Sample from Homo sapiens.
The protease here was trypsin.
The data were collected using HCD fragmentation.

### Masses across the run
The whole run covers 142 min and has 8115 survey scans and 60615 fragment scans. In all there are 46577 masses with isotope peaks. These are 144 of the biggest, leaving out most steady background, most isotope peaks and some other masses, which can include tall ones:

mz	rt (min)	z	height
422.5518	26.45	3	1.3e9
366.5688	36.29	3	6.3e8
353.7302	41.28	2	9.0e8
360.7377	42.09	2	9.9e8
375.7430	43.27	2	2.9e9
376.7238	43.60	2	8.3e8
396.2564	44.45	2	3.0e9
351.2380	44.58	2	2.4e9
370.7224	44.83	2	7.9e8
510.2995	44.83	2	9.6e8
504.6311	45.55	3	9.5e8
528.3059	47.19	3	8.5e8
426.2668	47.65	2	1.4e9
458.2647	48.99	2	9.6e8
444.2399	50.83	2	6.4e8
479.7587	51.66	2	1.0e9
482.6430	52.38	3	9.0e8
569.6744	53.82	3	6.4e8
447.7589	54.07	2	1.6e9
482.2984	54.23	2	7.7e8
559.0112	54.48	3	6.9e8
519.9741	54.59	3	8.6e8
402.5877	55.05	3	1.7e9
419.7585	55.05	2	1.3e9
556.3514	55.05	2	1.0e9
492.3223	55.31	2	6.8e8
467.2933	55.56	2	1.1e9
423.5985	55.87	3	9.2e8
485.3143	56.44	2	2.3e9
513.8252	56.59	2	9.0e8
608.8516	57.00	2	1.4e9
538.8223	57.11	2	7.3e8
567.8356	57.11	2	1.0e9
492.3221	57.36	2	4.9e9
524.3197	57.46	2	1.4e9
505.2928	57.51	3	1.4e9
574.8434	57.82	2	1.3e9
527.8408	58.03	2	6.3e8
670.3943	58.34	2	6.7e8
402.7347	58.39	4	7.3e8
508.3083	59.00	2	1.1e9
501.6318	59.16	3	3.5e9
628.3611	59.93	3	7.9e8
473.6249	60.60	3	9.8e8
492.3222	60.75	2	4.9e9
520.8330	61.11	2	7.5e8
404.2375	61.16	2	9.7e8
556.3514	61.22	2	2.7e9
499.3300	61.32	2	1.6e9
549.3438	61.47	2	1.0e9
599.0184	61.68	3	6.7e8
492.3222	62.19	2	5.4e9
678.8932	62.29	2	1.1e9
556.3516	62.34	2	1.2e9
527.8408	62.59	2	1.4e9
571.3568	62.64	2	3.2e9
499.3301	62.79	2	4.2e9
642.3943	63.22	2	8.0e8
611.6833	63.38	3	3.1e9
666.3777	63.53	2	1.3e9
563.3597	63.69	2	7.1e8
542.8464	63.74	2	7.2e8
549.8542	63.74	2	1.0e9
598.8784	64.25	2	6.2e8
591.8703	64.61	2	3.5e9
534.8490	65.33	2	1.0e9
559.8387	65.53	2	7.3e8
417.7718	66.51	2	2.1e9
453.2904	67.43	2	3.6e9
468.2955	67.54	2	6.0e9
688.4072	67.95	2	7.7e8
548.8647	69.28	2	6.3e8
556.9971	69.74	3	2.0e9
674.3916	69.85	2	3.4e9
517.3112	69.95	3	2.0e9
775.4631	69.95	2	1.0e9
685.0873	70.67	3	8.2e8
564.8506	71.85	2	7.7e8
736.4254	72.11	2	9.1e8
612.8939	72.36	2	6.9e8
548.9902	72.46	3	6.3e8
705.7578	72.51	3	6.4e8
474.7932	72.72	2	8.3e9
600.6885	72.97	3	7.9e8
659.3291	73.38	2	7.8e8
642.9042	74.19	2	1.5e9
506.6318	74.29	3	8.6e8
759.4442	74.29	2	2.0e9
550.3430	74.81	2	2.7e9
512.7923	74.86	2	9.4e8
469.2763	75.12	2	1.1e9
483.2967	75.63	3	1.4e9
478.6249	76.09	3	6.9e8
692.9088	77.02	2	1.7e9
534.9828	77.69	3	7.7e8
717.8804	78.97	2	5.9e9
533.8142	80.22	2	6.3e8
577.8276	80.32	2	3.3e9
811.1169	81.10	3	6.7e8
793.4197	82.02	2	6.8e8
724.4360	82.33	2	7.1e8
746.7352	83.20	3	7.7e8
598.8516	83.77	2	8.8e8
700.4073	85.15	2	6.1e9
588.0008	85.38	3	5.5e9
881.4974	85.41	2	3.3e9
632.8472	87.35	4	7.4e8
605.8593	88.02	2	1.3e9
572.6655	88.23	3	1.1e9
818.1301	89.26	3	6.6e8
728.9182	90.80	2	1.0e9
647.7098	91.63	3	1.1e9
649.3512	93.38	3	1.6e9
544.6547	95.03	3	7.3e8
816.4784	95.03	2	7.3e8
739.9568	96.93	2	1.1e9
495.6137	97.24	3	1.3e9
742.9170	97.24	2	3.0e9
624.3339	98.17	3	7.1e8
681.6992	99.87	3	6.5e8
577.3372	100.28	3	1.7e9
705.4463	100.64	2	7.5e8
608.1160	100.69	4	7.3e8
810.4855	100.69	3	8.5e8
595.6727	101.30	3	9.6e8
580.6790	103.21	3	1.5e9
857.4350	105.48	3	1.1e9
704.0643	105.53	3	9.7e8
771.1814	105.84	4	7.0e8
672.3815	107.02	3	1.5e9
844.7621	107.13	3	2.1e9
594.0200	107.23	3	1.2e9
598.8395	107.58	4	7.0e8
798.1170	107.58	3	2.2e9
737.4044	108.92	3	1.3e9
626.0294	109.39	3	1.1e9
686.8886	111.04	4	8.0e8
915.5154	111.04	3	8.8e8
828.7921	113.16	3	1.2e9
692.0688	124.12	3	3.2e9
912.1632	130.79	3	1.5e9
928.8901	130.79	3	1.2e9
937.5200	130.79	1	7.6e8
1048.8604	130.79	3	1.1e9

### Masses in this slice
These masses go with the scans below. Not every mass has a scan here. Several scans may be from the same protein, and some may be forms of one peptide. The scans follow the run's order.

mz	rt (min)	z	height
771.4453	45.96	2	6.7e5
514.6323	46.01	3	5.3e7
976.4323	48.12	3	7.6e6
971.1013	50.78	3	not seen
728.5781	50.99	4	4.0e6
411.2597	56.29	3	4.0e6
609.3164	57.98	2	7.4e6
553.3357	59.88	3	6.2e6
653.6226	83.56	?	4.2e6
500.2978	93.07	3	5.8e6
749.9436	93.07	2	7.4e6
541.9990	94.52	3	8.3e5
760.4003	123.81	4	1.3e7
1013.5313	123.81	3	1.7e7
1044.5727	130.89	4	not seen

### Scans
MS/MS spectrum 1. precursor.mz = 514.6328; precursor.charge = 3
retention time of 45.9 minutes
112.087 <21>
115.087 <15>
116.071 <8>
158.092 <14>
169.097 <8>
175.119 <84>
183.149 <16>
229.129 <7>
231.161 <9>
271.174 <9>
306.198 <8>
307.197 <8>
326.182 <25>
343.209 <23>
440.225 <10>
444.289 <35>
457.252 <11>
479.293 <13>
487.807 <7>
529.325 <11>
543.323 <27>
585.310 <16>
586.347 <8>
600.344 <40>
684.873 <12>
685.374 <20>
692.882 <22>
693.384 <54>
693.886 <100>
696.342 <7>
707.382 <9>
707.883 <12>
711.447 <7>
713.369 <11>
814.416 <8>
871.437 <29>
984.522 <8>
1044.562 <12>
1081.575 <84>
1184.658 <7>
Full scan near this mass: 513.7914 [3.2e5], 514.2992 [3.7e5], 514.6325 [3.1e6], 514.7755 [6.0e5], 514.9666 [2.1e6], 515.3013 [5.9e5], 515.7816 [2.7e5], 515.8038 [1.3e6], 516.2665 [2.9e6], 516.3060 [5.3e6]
Top hit: [TMTpro]-RPLGTQQNPAR [almost certain]
Source protein: Collagen alpha-1(V) chain (COL5A1, P20908)
What each peak is:
112.087 <21> = imm(R-NH3)
115.087 <15> = none
116.071 <8> = none
158.092 <14> = y1-NH3
169.097 <8> = internal-PA
175.119 <84> = y1
183.149 <16> = none
229.129 <7> = y4++
231.161 <9> = b1++
271.174 <9> = b2-NH3++
306.198 <8> = none
307.197 <8> = none
326.182 <25> = y3-NH3
343.209 <23> = y3
440.225 <10> = y4-NH3
444.289 <35> = none
457.252 <11> = y4
479.293 <13> = b6++
487.807 <7> = none
529.325 <11> = none
543.323 <27> = b7++
585.310 <16> = y5
586.347 <8> = none
600.344 <40> = b8++
684.873 <12> = none
685.374 <20> = none
692.882 <22> = none
693.384 <54> = none
693.886 <100> = none
696.342 <7> = y6-NH3
707.382 <9> = none
707.883 <12> = none
711.447 <7> = b4-NH3
713.369 <11> = y6
814.416 <8> = y7
871.437 <29> = y8
984.522 <8> = y9
1044.562 <12> = none
1081.575 <84> = y10
1184.658 <7> = none

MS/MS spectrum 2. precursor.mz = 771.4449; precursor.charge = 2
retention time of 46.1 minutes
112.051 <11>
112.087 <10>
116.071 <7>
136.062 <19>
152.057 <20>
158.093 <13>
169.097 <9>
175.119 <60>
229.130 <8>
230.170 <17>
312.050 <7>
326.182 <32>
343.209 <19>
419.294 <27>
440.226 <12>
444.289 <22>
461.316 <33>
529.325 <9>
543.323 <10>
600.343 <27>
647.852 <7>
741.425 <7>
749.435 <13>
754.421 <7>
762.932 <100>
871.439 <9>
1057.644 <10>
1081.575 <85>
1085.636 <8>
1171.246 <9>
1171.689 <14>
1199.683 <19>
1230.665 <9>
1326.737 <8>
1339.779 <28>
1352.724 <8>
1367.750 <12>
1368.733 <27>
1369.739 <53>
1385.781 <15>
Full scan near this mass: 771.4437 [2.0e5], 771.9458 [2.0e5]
The same neutral mass as scan 1, at another charge and at about the same time. Recurring here: scan 1's b7++, b8++, y1, y3, y8 and y10.
Top hit: [TMTpro]-RPLGTQQNPAR [almost certain]
Source protein: Collagen alpha-1(V) chain (COL5A1, P20908)
What each peak is:
112.051 <11> = none
112.087 <10> = imm(R-NH3)
116.071 <7> = none
136.062 <19> = none
152.057 <20> = none
158.093 <13> = y1-NH3
169.097 <9> = internal-PA
175.119 <60> = y1
229.130 <8> = y2-NH3
230.170 <17> = none
312.050 <7> = none
326.182 <32> = y3-NH3
343.209 <19> = y3
419.294 <27> = none
440.226 <12> = y4-NH3
444.289 <22> = none
461.316 <33> = b1
529.325 <9> = none
543.323 <10> = b7++
600.343 <27> = b8++
647.852 <7> = none
741.425 <7> = none
749.435 <13> = none
754.421 <7> = none
762.932 <100> = p-NH3++
871.439 <9> = y8
1057.644 <10> = a7
1081.575 <85> = y10
1085.636 <8> = b7
1171.246 <9> = none
1171.689 <14> = a8
1199.683 <19> = b8
1230.665 <9> = none
1326.737 <8> = none
1339.779 <28> = none
1352.724 <8> = none
1367.750 <12> = none
1368.733 <27> = none
1369.739 <53> = none
1385.781 <15> = none

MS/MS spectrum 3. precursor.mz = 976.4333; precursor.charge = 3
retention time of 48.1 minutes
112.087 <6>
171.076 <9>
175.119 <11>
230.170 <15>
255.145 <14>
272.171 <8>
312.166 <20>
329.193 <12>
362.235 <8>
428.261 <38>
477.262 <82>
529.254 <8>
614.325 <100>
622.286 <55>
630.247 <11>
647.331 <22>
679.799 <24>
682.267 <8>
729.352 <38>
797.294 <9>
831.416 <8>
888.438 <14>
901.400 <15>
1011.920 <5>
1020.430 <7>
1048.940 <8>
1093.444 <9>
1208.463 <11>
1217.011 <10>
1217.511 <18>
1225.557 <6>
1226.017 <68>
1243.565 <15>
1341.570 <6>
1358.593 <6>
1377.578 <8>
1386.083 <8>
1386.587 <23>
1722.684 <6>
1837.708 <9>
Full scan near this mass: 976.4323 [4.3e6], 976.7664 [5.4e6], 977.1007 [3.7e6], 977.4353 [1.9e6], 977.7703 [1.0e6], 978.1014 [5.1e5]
Top hit: [TMTpro]-GDP[Oxidation]GPSGP[Oxidation]P[Oxidation]GP[Oxidation]P[Oxidation]GDDGERGDDGEVGPR [more likely than not]
Source protein: Collagen alpha-1(V) chain (COL5A1, P20908), if the peptide is right
What each peak is:
112.087 <6> = imm(R-NH3)
171.076 <9> = internal-P[Oxidation]G
175.119 <11> = y1
230.170 <15> = none
255.145 <14> = y2-NH3
272.171 <8> = y2
312.166 <20> = y3-NH3
329.193 <12> = y3
362.235 <8> = b1
428.261 <38> = y4
477.262 <82> = b2
529.254 <8> = y10++
614.325 <100> = y6
622.286 <55> = y12++
630.247 <11> = none
647.331 <22> = b4
679.799 <24> = y13++
682.267 <8> = none
729.352 <38> = y7
797.294 <9> = none
831.416 <8> = b6
888.438 <14> = b7
901.400 <15> = y9
1011.920 <5> = y20-NH3++
1020.430 <7> = y20++
1048.940 <8> = y21++
1093.444 <9> = none
1208.463 <11> = none
1217.011 <10> = y25-H2O++
1217.511 <18> = y25-NH3++
1225.557 <6> = y12-H2O
1226.017 <68> = y25++
1243.565 <15> = y12
1341.570 <6> = y13-NH3
1358.593 <6> = y13
1377.578 <8> = none
1386.083 <8> = none
1386.587 <23> = none
1722.684 <6> = none
1837.708 <9> = none

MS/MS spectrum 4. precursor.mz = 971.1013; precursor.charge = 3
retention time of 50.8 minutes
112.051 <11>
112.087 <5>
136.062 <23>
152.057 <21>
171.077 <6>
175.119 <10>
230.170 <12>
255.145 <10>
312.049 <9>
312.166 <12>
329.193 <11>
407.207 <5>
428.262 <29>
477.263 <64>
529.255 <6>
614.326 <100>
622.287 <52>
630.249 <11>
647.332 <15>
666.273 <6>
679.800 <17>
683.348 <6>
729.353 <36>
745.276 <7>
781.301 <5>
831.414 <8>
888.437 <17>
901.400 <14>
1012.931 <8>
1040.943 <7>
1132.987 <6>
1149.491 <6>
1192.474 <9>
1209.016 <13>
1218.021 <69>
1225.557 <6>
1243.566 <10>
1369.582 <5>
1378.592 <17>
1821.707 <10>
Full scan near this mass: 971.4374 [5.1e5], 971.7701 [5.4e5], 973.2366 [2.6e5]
Top hit: [TMTpro]-GDP[Oxidation]GPSGPP[Oxidation]GP[Oxidation]P[Oxidation]GDDGERGDDGEVGPR [less likely]; or [TMTpro]-GDP[Oxidation]GPSGP[Oxidation]P[Oxidation]GPP[Oxidation]GDDGERGDDGEVGPR [less likely]
Source protein: Collagen alpha-1(V) chain (COL5A1, P20908), if the peptide is right
What each peak is (best match):
112.051 <11> = none
112.087 <5> = imm(R-NH3)
136.062 <23> = none
152.057 <21> = none
171.077 <6> = internal-P[Oxidation]G
175.119 <10> = y1
230.170 <12> = none
255.145 <10> = y2-NH3
312.049 <9> = none
312.166 <12> = y3-NH3
329.193 <11> = y3
407.207 <5> = none
428.262 <29> = y4
477.263 <64> = b2
529.255 <6> = y10++
614.326 <100> = y6
622.287 <52> = y12++
630.249 <11> = none
647.332 <15> = b4
666.273 <6> = none
679.800 <17> = y13++
683.348 <6> = none
729.353 <36> = y7
745.276 <7> = none
781.301 <5> = none
831.414 <8> = b6
888.437 <17> = b7
901.400 <14> = y9
1012.931 <8> = none
1040.943 <7> = y21++
1132.987 <6> = y23++
1149.491 <6> = b21++
1192.474 <9> = none
1209.016 <13> = y25-H2O++
1218.021 <69> = y25++
1225.557 <6> = y12-H2O
1243.566 <10> = y12
1369.582 <5> = none
1378.592 <17> = none
1821.707 <10> = none

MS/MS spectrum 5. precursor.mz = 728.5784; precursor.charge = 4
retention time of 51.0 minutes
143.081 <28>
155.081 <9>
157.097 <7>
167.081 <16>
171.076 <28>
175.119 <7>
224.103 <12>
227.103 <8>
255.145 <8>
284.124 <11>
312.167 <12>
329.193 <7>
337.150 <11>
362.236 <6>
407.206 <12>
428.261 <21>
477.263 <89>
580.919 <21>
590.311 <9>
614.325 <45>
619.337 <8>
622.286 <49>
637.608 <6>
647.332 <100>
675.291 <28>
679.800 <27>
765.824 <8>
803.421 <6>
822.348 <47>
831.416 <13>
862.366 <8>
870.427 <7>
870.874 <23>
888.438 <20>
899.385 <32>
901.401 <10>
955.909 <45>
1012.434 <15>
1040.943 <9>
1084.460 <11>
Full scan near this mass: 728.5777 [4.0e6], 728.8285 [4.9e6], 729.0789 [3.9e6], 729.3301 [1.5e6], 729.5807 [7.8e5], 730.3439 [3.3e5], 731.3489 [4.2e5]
Top hit: [TMTpro]-GDP[Oxidation]GPSGP[Oxidation]P[Oxidation]GPP[Oxidation]GDDGERGDDGEVGPR [highly likely]
Source protein: Collagen alpha-1(V) chain (COL5A1, P20908)
What each peak is:
143.081 <28> = internal-P[Oxidation]G-CO
155.081 <9> = internal-GP
157.097 <7> = internal-VG
167.081 <16> = none
171.076 <28> = internal-P[Oxidation]G
175.119 <7> = y1
224.103 <12> = none
227.103 <8> = internal-P[Oxidation]P[Oxidation]
255.145 <8> = y2-NH3
284.124 <11> = internal-GP[Oxidation]P[Oxidation]
312.167 <12> = y3-NH3
329.193 <7> = y3
337.150 <11> = none
362.236 <6> = b1
407.206 <12> = none
428.261 <21> = y4
477.263 <89> = b2
580.919 <21> = y17+++
590.311 <9> = b3
614.325 <45> = y6
619.337 <8> = a4
622.286 <49> = y12++
637.608 <6> = y19+++
647.332 <100> = b4
675.291 <28> = y20+++
679.800 <27> = y13++
765.824 <8> = y15++
803.421 <6> = a6
822.348 <47> = y16++
831.416 <13> = b6
862.366 <8> = y17-NH3++
870.427 <7> = b7-H2O
870.874 <23> = y17++
888.438 <20> = b7
899.385 <32> = y18++
901.401 <10> = y9
955.909 <45> = y19++
1012.434 <15> = y20++
1040.943 <9> = y21++
1084.460 <11> = y22++

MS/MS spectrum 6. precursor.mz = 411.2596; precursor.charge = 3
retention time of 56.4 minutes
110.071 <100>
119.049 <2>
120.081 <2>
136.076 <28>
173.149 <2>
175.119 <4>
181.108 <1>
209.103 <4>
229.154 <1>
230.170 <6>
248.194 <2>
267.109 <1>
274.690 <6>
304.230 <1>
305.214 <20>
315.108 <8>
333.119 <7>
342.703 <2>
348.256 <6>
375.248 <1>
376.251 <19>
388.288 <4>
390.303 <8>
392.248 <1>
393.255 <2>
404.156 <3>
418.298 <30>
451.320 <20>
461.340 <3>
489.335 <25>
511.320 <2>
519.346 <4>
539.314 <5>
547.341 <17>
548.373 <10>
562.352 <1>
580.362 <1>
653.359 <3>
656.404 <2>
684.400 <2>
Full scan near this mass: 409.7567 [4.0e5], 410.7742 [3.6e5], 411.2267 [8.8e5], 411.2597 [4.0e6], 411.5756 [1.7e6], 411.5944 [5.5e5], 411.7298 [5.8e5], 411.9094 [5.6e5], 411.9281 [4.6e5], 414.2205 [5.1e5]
Top hit: [TMTpro]-AGPPGPK[TMTpro] [about even]
Source protein: Collagen alpha-1(V) chain (COL5A1, P20908) (or a close relative), if the peptide is right
What each peak is:
110.071 <100> = none
119.049 <2> = none
120.081 <2> = none
136.076 <28> = none
173.149 <2> = none
175.119 <4> = none
181.108 <1> = none
209.103 <4> = none
229.154 <1> = none
230.170 <6> = none
248.194 <2> = none
267.109 <1> = none
274.690 <6> = y2++
304.230 <1> = none
305.214 <20> = cleaved tag
315.108 <8> = none
333.119 <7> = none
342.703 <2> = none
348.256 <6> = a1
375.248 <1> = none
376.251 <19> = b1
388.288 <4> = none
390.303 <8> = none
392.248 <1> = none
393.255 <2> = none
404.156 <3> = none
418.298 <30> = none
451.320 <20> = y1
461.340 <3> = none
489.335 <25> = none
511.320 <2> = none
519.346 <4> = none
539.314 <5> = none
547.341 <17> = none
548.373 <10> = y2
562.352 <1> = none
580.362 <1> = none
653.359 <3> = none
656.404 <2> = a5
684.400 <2> = b5

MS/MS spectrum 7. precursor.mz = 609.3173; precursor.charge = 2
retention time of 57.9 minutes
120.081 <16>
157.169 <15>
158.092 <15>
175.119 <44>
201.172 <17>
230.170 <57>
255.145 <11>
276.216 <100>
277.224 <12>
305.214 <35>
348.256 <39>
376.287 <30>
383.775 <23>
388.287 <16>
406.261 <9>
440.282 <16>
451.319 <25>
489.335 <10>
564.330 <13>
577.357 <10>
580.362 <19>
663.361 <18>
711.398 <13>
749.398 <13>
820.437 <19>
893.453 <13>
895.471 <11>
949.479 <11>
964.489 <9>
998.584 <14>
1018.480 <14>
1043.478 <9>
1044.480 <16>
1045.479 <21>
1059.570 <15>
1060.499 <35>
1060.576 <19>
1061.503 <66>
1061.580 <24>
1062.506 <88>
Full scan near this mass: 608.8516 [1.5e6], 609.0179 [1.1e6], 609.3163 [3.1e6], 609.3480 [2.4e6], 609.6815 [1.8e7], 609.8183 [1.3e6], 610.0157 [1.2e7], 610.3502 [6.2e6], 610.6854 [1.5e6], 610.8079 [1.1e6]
Top hit: [TMTpro]-TTGFC[Carbamidomethyl]ATR [highly likely]
Source protein: Collagen alpha-1(V) chain (COL5A1, P20908)
What each peak is:
120.081 <16> = imm(F)
157.169 <15> = none
158.092 <15> = y1-NH3
175.119 <44> = y1
201.172 <17> = none
230.170 <57> = none
255.145 <11> = none
276.216 <100> = none
277.224 <12> = none
305.214 <35> = cleaved tag
348.256 <39> = none
376.287 <30> = none
383.775 <23> = none
388.287 <16> = none
406.261 <9> = b1
440.282 <16> = none
451.319 <25> = none
489.335 <10> = none
564.330 <13> = b3
577.357 <10> = none
580.362 <19> = none
663.361 <18> = none
711.398 <13> = b4
749.398 <13> = none
820.437 <19> = none
893.453 <13> = none
895.471 <11> = none
949.479 <11> = none
964.489 <9> = none
998.584 <14> = none
1018.480 <14> = none
1043.478 <9> = none
1044.480 <16> = none
1045.479 <21> = none
1059.570 <15> = none
1060.499 <35> = none
1060.576 <19> = none
1061.503 <66> = none
1061.580 <24> = none
1062.506 <88> = none

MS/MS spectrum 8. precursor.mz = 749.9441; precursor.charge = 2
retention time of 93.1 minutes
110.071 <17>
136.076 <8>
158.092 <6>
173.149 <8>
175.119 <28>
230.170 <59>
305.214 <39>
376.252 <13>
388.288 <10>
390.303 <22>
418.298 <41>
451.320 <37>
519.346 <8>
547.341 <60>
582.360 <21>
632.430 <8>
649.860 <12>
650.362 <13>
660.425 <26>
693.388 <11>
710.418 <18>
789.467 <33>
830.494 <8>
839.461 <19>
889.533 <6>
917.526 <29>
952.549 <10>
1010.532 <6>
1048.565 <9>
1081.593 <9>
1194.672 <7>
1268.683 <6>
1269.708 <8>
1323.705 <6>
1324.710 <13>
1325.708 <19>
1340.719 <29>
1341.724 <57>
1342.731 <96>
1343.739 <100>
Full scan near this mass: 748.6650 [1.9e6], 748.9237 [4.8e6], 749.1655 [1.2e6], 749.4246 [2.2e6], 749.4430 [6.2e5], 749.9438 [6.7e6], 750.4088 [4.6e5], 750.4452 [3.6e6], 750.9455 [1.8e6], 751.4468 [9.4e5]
Top hit: [TMTpro]-LEIEQMK[TMTpro] [almost certain]
Source protein: Collagen alpha-1(V) chain (COL5A1, P20908)
What each peak is:
110.071 <17> = none
136.076 <8> = none
158.092 <6> = none
173.149 <8> = none
175.119 <28> = none
230.170 <59> = none
305.214 <39> = cleaved tag
376.252 <13> = none
388.288 <10> = none
390.303 <22> = a1
418.298 <41> = b1
451.320 <37> = y1
519.346 <8> = a2
547.341 <60> = b2
582.360 <21> = y2
632.430 <8> = a3
649.860 <12> = none
650.362 <13> = none
660.425 <26> = b3
693.388 <11> = y3-NH3
710.418 <18> = y3
789.467 <33> = b4
830.494 <8> = none
839.461 <19> = y4
889.533 <6> = a5
917.526 <29> = b5
952.549 <10> = y5
1010.532 <6> = none
1048.565 <9> = b6
1081.593 <9> = y6
1194.672 <7> = none
1268.683 <6> = none
1269.708 <8> = none
1323.705 <6> = none
1324.710 <13> = none
1325.708 <19> = none
1340.719 <29> = none
1341.724 <57> = none
1342.731 <96> = none
1343.739 <100> = none

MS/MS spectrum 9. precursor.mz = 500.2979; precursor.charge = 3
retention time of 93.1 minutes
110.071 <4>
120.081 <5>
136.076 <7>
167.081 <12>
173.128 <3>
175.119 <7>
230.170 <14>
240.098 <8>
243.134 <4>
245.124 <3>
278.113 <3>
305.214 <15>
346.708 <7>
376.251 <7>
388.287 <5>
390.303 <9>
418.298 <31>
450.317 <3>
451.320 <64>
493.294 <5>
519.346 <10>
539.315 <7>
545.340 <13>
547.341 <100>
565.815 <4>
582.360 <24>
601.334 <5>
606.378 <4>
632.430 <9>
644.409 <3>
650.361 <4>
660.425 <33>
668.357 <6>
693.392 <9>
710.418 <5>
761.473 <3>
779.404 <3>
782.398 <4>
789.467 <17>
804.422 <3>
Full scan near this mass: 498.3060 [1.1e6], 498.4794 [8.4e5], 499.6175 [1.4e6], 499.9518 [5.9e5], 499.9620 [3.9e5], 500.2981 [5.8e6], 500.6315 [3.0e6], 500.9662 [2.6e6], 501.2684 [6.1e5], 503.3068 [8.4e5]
The same neutral mass as scan 8, at another charge and at about the same time. Recurring here: scan 8's b1, b2, b3, b4, y1, y2 and y3.
Top hit: [TMTpro]-LEIEQMK[TMTpro] [almost certain]
Source protein: Collagen alpha-1(V) chain (COL5A1, P20908)
What each peak is:
110.071 <4> = none
120.081 <5> = none
136.076 <7> = none
167.081 <12> = none
173.128 <3> = none
175.119 <7> = none
230.170 <14> = none
240.098 <8> = none
243.134 <4> = internal-EI
245.124 <3> = none
278.113 <3> = none
305.214 <15> = cleaved tag
346.708 <7> = none
376.251 <7> = none
388.287 <5> = none
390.303 <9> = a1
418.298 <31> = b1
450.317 <3> = none
451.320 <64> = y1
493.294 <5> = none
519.346 <10> = a2
539.315 <7> = none
545.340 <13> = none
547.341 <100> = b2
565.815 <4> = none
582.360 <24> = y2
601.334 <5> = none
606.378 <4> = none
632.430 <9> = a3
644.409 <3> = none
650.361 <4> = none
660.425 <33> = b3
668.357 <6> = none
693.392 <9> = y3-NH3
710.418 <5> = y3
761.473 <3> = a4
779.404 <3> = none
782.398 <4> = none
789.467 <17> = b4
804.422 <3> = none
Probably mixed in: [TMTpro]-AYENAVGILSR, 3+, precursor 499.62. Ions: y1 175.12, b2 539.32, y5 545.34, y6 644.41, b3 668.36, b4 782.40

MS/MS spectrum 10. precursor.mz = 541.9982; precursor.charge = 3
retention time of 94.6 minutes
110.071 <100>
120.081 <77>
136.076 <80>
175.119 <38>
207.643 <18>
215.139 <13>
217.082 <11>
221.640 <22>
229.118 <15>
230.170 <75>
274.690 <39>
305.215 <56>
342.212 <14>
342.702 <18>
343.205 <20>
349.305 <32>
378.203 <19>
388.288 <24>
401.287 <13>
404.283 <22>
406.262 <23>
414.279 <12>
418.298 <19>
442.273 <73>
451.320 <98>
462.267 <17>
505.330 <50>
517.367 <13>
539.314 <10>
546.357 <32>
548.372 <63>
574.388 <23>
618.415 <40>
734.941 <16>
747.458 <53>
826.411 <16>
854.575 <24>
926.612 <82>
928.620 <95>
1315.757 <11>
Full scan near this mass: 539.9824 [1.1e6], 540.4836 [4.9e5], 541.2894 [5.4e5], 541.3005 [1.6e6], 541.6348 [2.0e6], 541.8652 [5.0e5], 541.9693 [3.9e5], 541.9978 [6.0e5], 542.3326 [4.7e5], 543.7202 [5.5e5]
Top hit: [TMTpro]-TVLEIDTPK[TMTpro] [almost certain]
Source protein: Collagen alpha-1(V) chain (COL5A1, P20908)
What each peak is:
110.071 <100> = none
120.081 <77> = none
136.076 <80> = none
175.119 <38> = none
207.643 <18> = none
215.139 <13> = none
217.082 <11> = none
221.640 <22> = none
229.118 <15> = none
230.170 <75> = none
274.690 <39> = y2++
305.215 <56> = cleaved tag
342.212 <14> = none
342.702 <18> = none
343.205 <20> = none
349.305 <32> = none
378.203 <19> = none
388.288 <24> = none
401.287 <13> = none
404.283 <22> = none
406.262 <23> = b1
414.279 <12> = none
418.298 <19> = none
442.273 <73> = none
451.320 <98> = y1
462.267 <17> = none
505.330 <50> = b2
517.367 <13> = none
539.314 <10> = none
546.357 <32> = none
548.372 <63> = y2
574.388 <23> = none
618.415 <40> = b3
734.941 <16> = none
747.458 <53> = b4
826.411 <16> = none
854.575 <24> = none
926.612 <82> = none
928.620 <95> = none
1315.757 <11> = none

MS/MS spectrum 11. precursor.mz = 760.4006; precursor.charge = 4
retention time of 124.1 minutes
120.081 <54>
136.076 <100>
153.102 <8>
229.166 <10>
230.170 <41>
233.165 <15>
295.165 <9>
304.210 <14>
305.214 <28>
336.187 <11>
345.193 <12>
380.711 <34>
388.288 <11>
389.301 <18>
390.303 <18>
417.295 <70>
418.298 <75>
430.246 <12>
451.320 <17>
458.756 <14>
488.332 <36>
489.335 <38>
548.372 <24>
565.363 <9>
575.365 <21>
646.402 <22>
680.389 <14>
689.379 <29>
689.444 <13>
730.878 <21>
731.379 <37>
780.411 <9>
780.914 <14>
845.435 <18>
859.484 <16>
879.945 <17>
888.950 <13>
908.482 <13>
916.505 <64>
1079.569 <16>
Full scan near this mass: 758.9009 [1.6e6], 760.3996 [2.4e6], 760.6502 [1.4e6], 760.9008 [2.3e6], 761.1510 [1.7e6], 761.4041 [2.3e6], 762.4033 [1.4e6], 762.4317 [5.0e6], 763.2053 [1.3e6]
Top hit: [TMTpro]-IREYFGGFGEVESIELPMDNK[TMTpro] [highly likely]
Source protein: Heterogeneous nuclear ribonucleoprotein D0 (HNRNPD, Q14103)
What each peak is:
120.081 <54> = imm(F)
136.076 <100> = imm(Y)
153.102 <8> = none
229.166 <10> = none
230.170 <41> = none
233.165 <15> = none
295.165 <9> = none
304.210 <14> = none
305.214 <28> = cleaved tag
336.187 <11> = none
345.193 <12> = none
380.711 <34> = none
388.288 <11> = none
389.301 <18> = none
390.303 <18> = a1
417.295 <70> = none
418.298 <75> = b1
430.246 <12> = none
451.320 <17> = y1
458.756 <14> = none
488.332 <36> = none
489.335 <38> = none
548.372 <24> = none
565.363 <9> = y2
575.365 <21> = none
646.402 <22> = none
680.389 <14> = y3
689.379 <29> = none
689.444 <13> = none
730.878 <21> = b10++
731.379 <37> = y10-H2O++
780.411 <9> = b11++
780.914 <14> = y11-H2O++
845.435 <18> = y12-H2O++
859.484 <16> = none
879.945 <17> = none
888.950 <13> = none
908.482 <13> = y5
916.505 <64> = none
1079.569 <16> = none

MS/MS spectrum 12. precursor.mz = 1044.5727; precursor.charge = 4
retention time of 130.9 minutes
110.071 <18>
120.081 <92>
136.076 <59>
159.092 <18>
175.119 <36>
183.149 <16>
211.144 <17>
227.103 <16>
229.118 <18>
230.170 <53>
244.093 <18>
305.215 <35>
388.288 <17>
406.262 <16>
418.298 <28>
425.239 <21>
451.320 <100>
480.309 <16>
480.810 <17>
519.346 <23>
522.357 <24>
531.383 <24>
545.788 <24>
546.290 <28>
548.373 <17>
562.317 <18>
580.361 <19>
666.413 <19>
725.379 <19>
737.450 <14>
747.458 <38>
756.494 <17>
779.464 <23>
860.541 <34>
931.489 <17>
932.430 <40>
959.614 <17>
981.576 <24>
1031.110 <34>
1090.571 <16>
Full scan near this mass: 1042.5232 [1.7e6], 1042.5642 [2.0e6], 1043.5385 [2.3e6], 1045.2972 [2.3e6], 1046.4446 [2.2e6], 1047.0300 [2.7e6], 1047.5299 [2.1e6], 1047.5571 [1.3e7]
Compared with scan 10, the neutral mass is about 2551.29 Da heavier. The peaks in common include that scan's b1, b4 and y1.
Top hit: [TMTpro]-TVLEIDTPK[TMTpro]VEQVPIVDIMFNDFGEASQK[TMTpro] [highly likely]
Source protein: Collagen alpha-1(V) chain (COL5A1, P20908)
What each peak is:
110.071 <18> = none
120.081 <92> = imm(F)
136.076 <59> = none
159.092 <18> = none
175.119 <36> = none
183.149 <16> = none
211.144 <17> = none
227.103 <16> = none
229.118 <18> = none
230.170 <53> = none
244.093 <18> = none
305.215 <35> = cleaved tag
388.288 <17> = none
406.262 <16> = b1
418.298 <28> = none
425.239 <21> = y5-NH3++
451.320 <100> = y1
480.309 <16> = none
480.810 <17> = none
519.346 <23> = none
522.357 <24> = none
531.383 <24> = none
545.788 <24> = none
546.290 <28> = none
548.373 <17> = none
562.317 <18> = none
580.361 <19> = none
666.413 <19> = y3
725.379 <19> = none
737.450 <14> = y4
747.458 <38> = b4
756.494 <17> = none
779.464 <23> = none
860.541 <34> = b5
931.489 <17> = none
932.430 <40> = none
959.614 <17> = none
981.576 <24> = b12++
1031.110 <34> = b13++
1090.571 <16> = none

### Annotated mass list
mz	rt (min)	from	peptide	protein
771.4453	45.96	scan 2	[TMTpro]-RPLGTQQNPAR	COL5A1
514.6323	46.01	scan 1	[TMTpro]-RPLGTQQNPAR	COL5A1
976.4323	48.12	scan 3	[TMTpro]-GDP[Oxidation]GPSGP[Oxidation]P[Oxidation]GP[Oxidation]P[Oxidation]GDDGERGDDGEVGPR (uncertain)	COL5A1, if the peptide is right
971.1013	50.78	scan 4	[TMTpro]-GDP[Oxidation]GPSGPP[Oxidation]GP[Oxidation]P[Oxidation]GDDGERGDDGEVGPR (only a guess)	COL5A1, if the peptide is right
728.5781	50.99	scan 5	[TMTpro]-GDP[Oxidation]GPSGP[Oxidation]P[Oxidation]GPP[Oxidation]GDDGERGDDGEVGPR	COL5A1
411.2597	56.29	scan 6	[TMTpro]-AGPPGPK[TMTpro] (only a guess)	COL5A1 (or a close relative), if the peptide is right
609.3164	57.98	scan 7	[TMTpro]-TTGFC[Carbamidomethyl]ATR	COL5A1
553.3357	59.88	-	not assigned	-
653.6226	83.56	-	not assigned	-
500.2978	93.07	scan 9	[TMTpro]-LEIEQMK[TMTpro]	COL5A1
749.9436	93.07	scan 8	[TMTpro]-LEIEQMK[TMTpro]	COL5A1
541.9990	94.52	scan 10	[TMTpro]-TVLEIDTPK[TMTpro]	COL5A1
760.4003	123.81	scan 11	[TMTpro]-IREYFGGFGEVESIELPMDNK[TMTpro]	HNRNPD
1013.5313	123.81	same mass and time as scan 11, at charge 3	[TMTpro]-IREYFGGFGEVESIELPMDNK[TMTpro]	HNRNPD
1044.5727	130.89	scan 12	[TMTpro]-TVLEIDTPK[TMTpro]VEQVPIVDIMFNDFGEASQK[TMTpro]	COL5A1

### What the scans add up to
- Scans 1, 2, 5, 7, 8, 9, 10 and 12: 6 peptides of Collagen alpha-1(V) chain (COL5A1, P20908). These scans cover residues 58-65, 646-672, 1620-1637 and 1798-1826 of its 1838 residues. Scans 3, 4 and 6 may belong here too.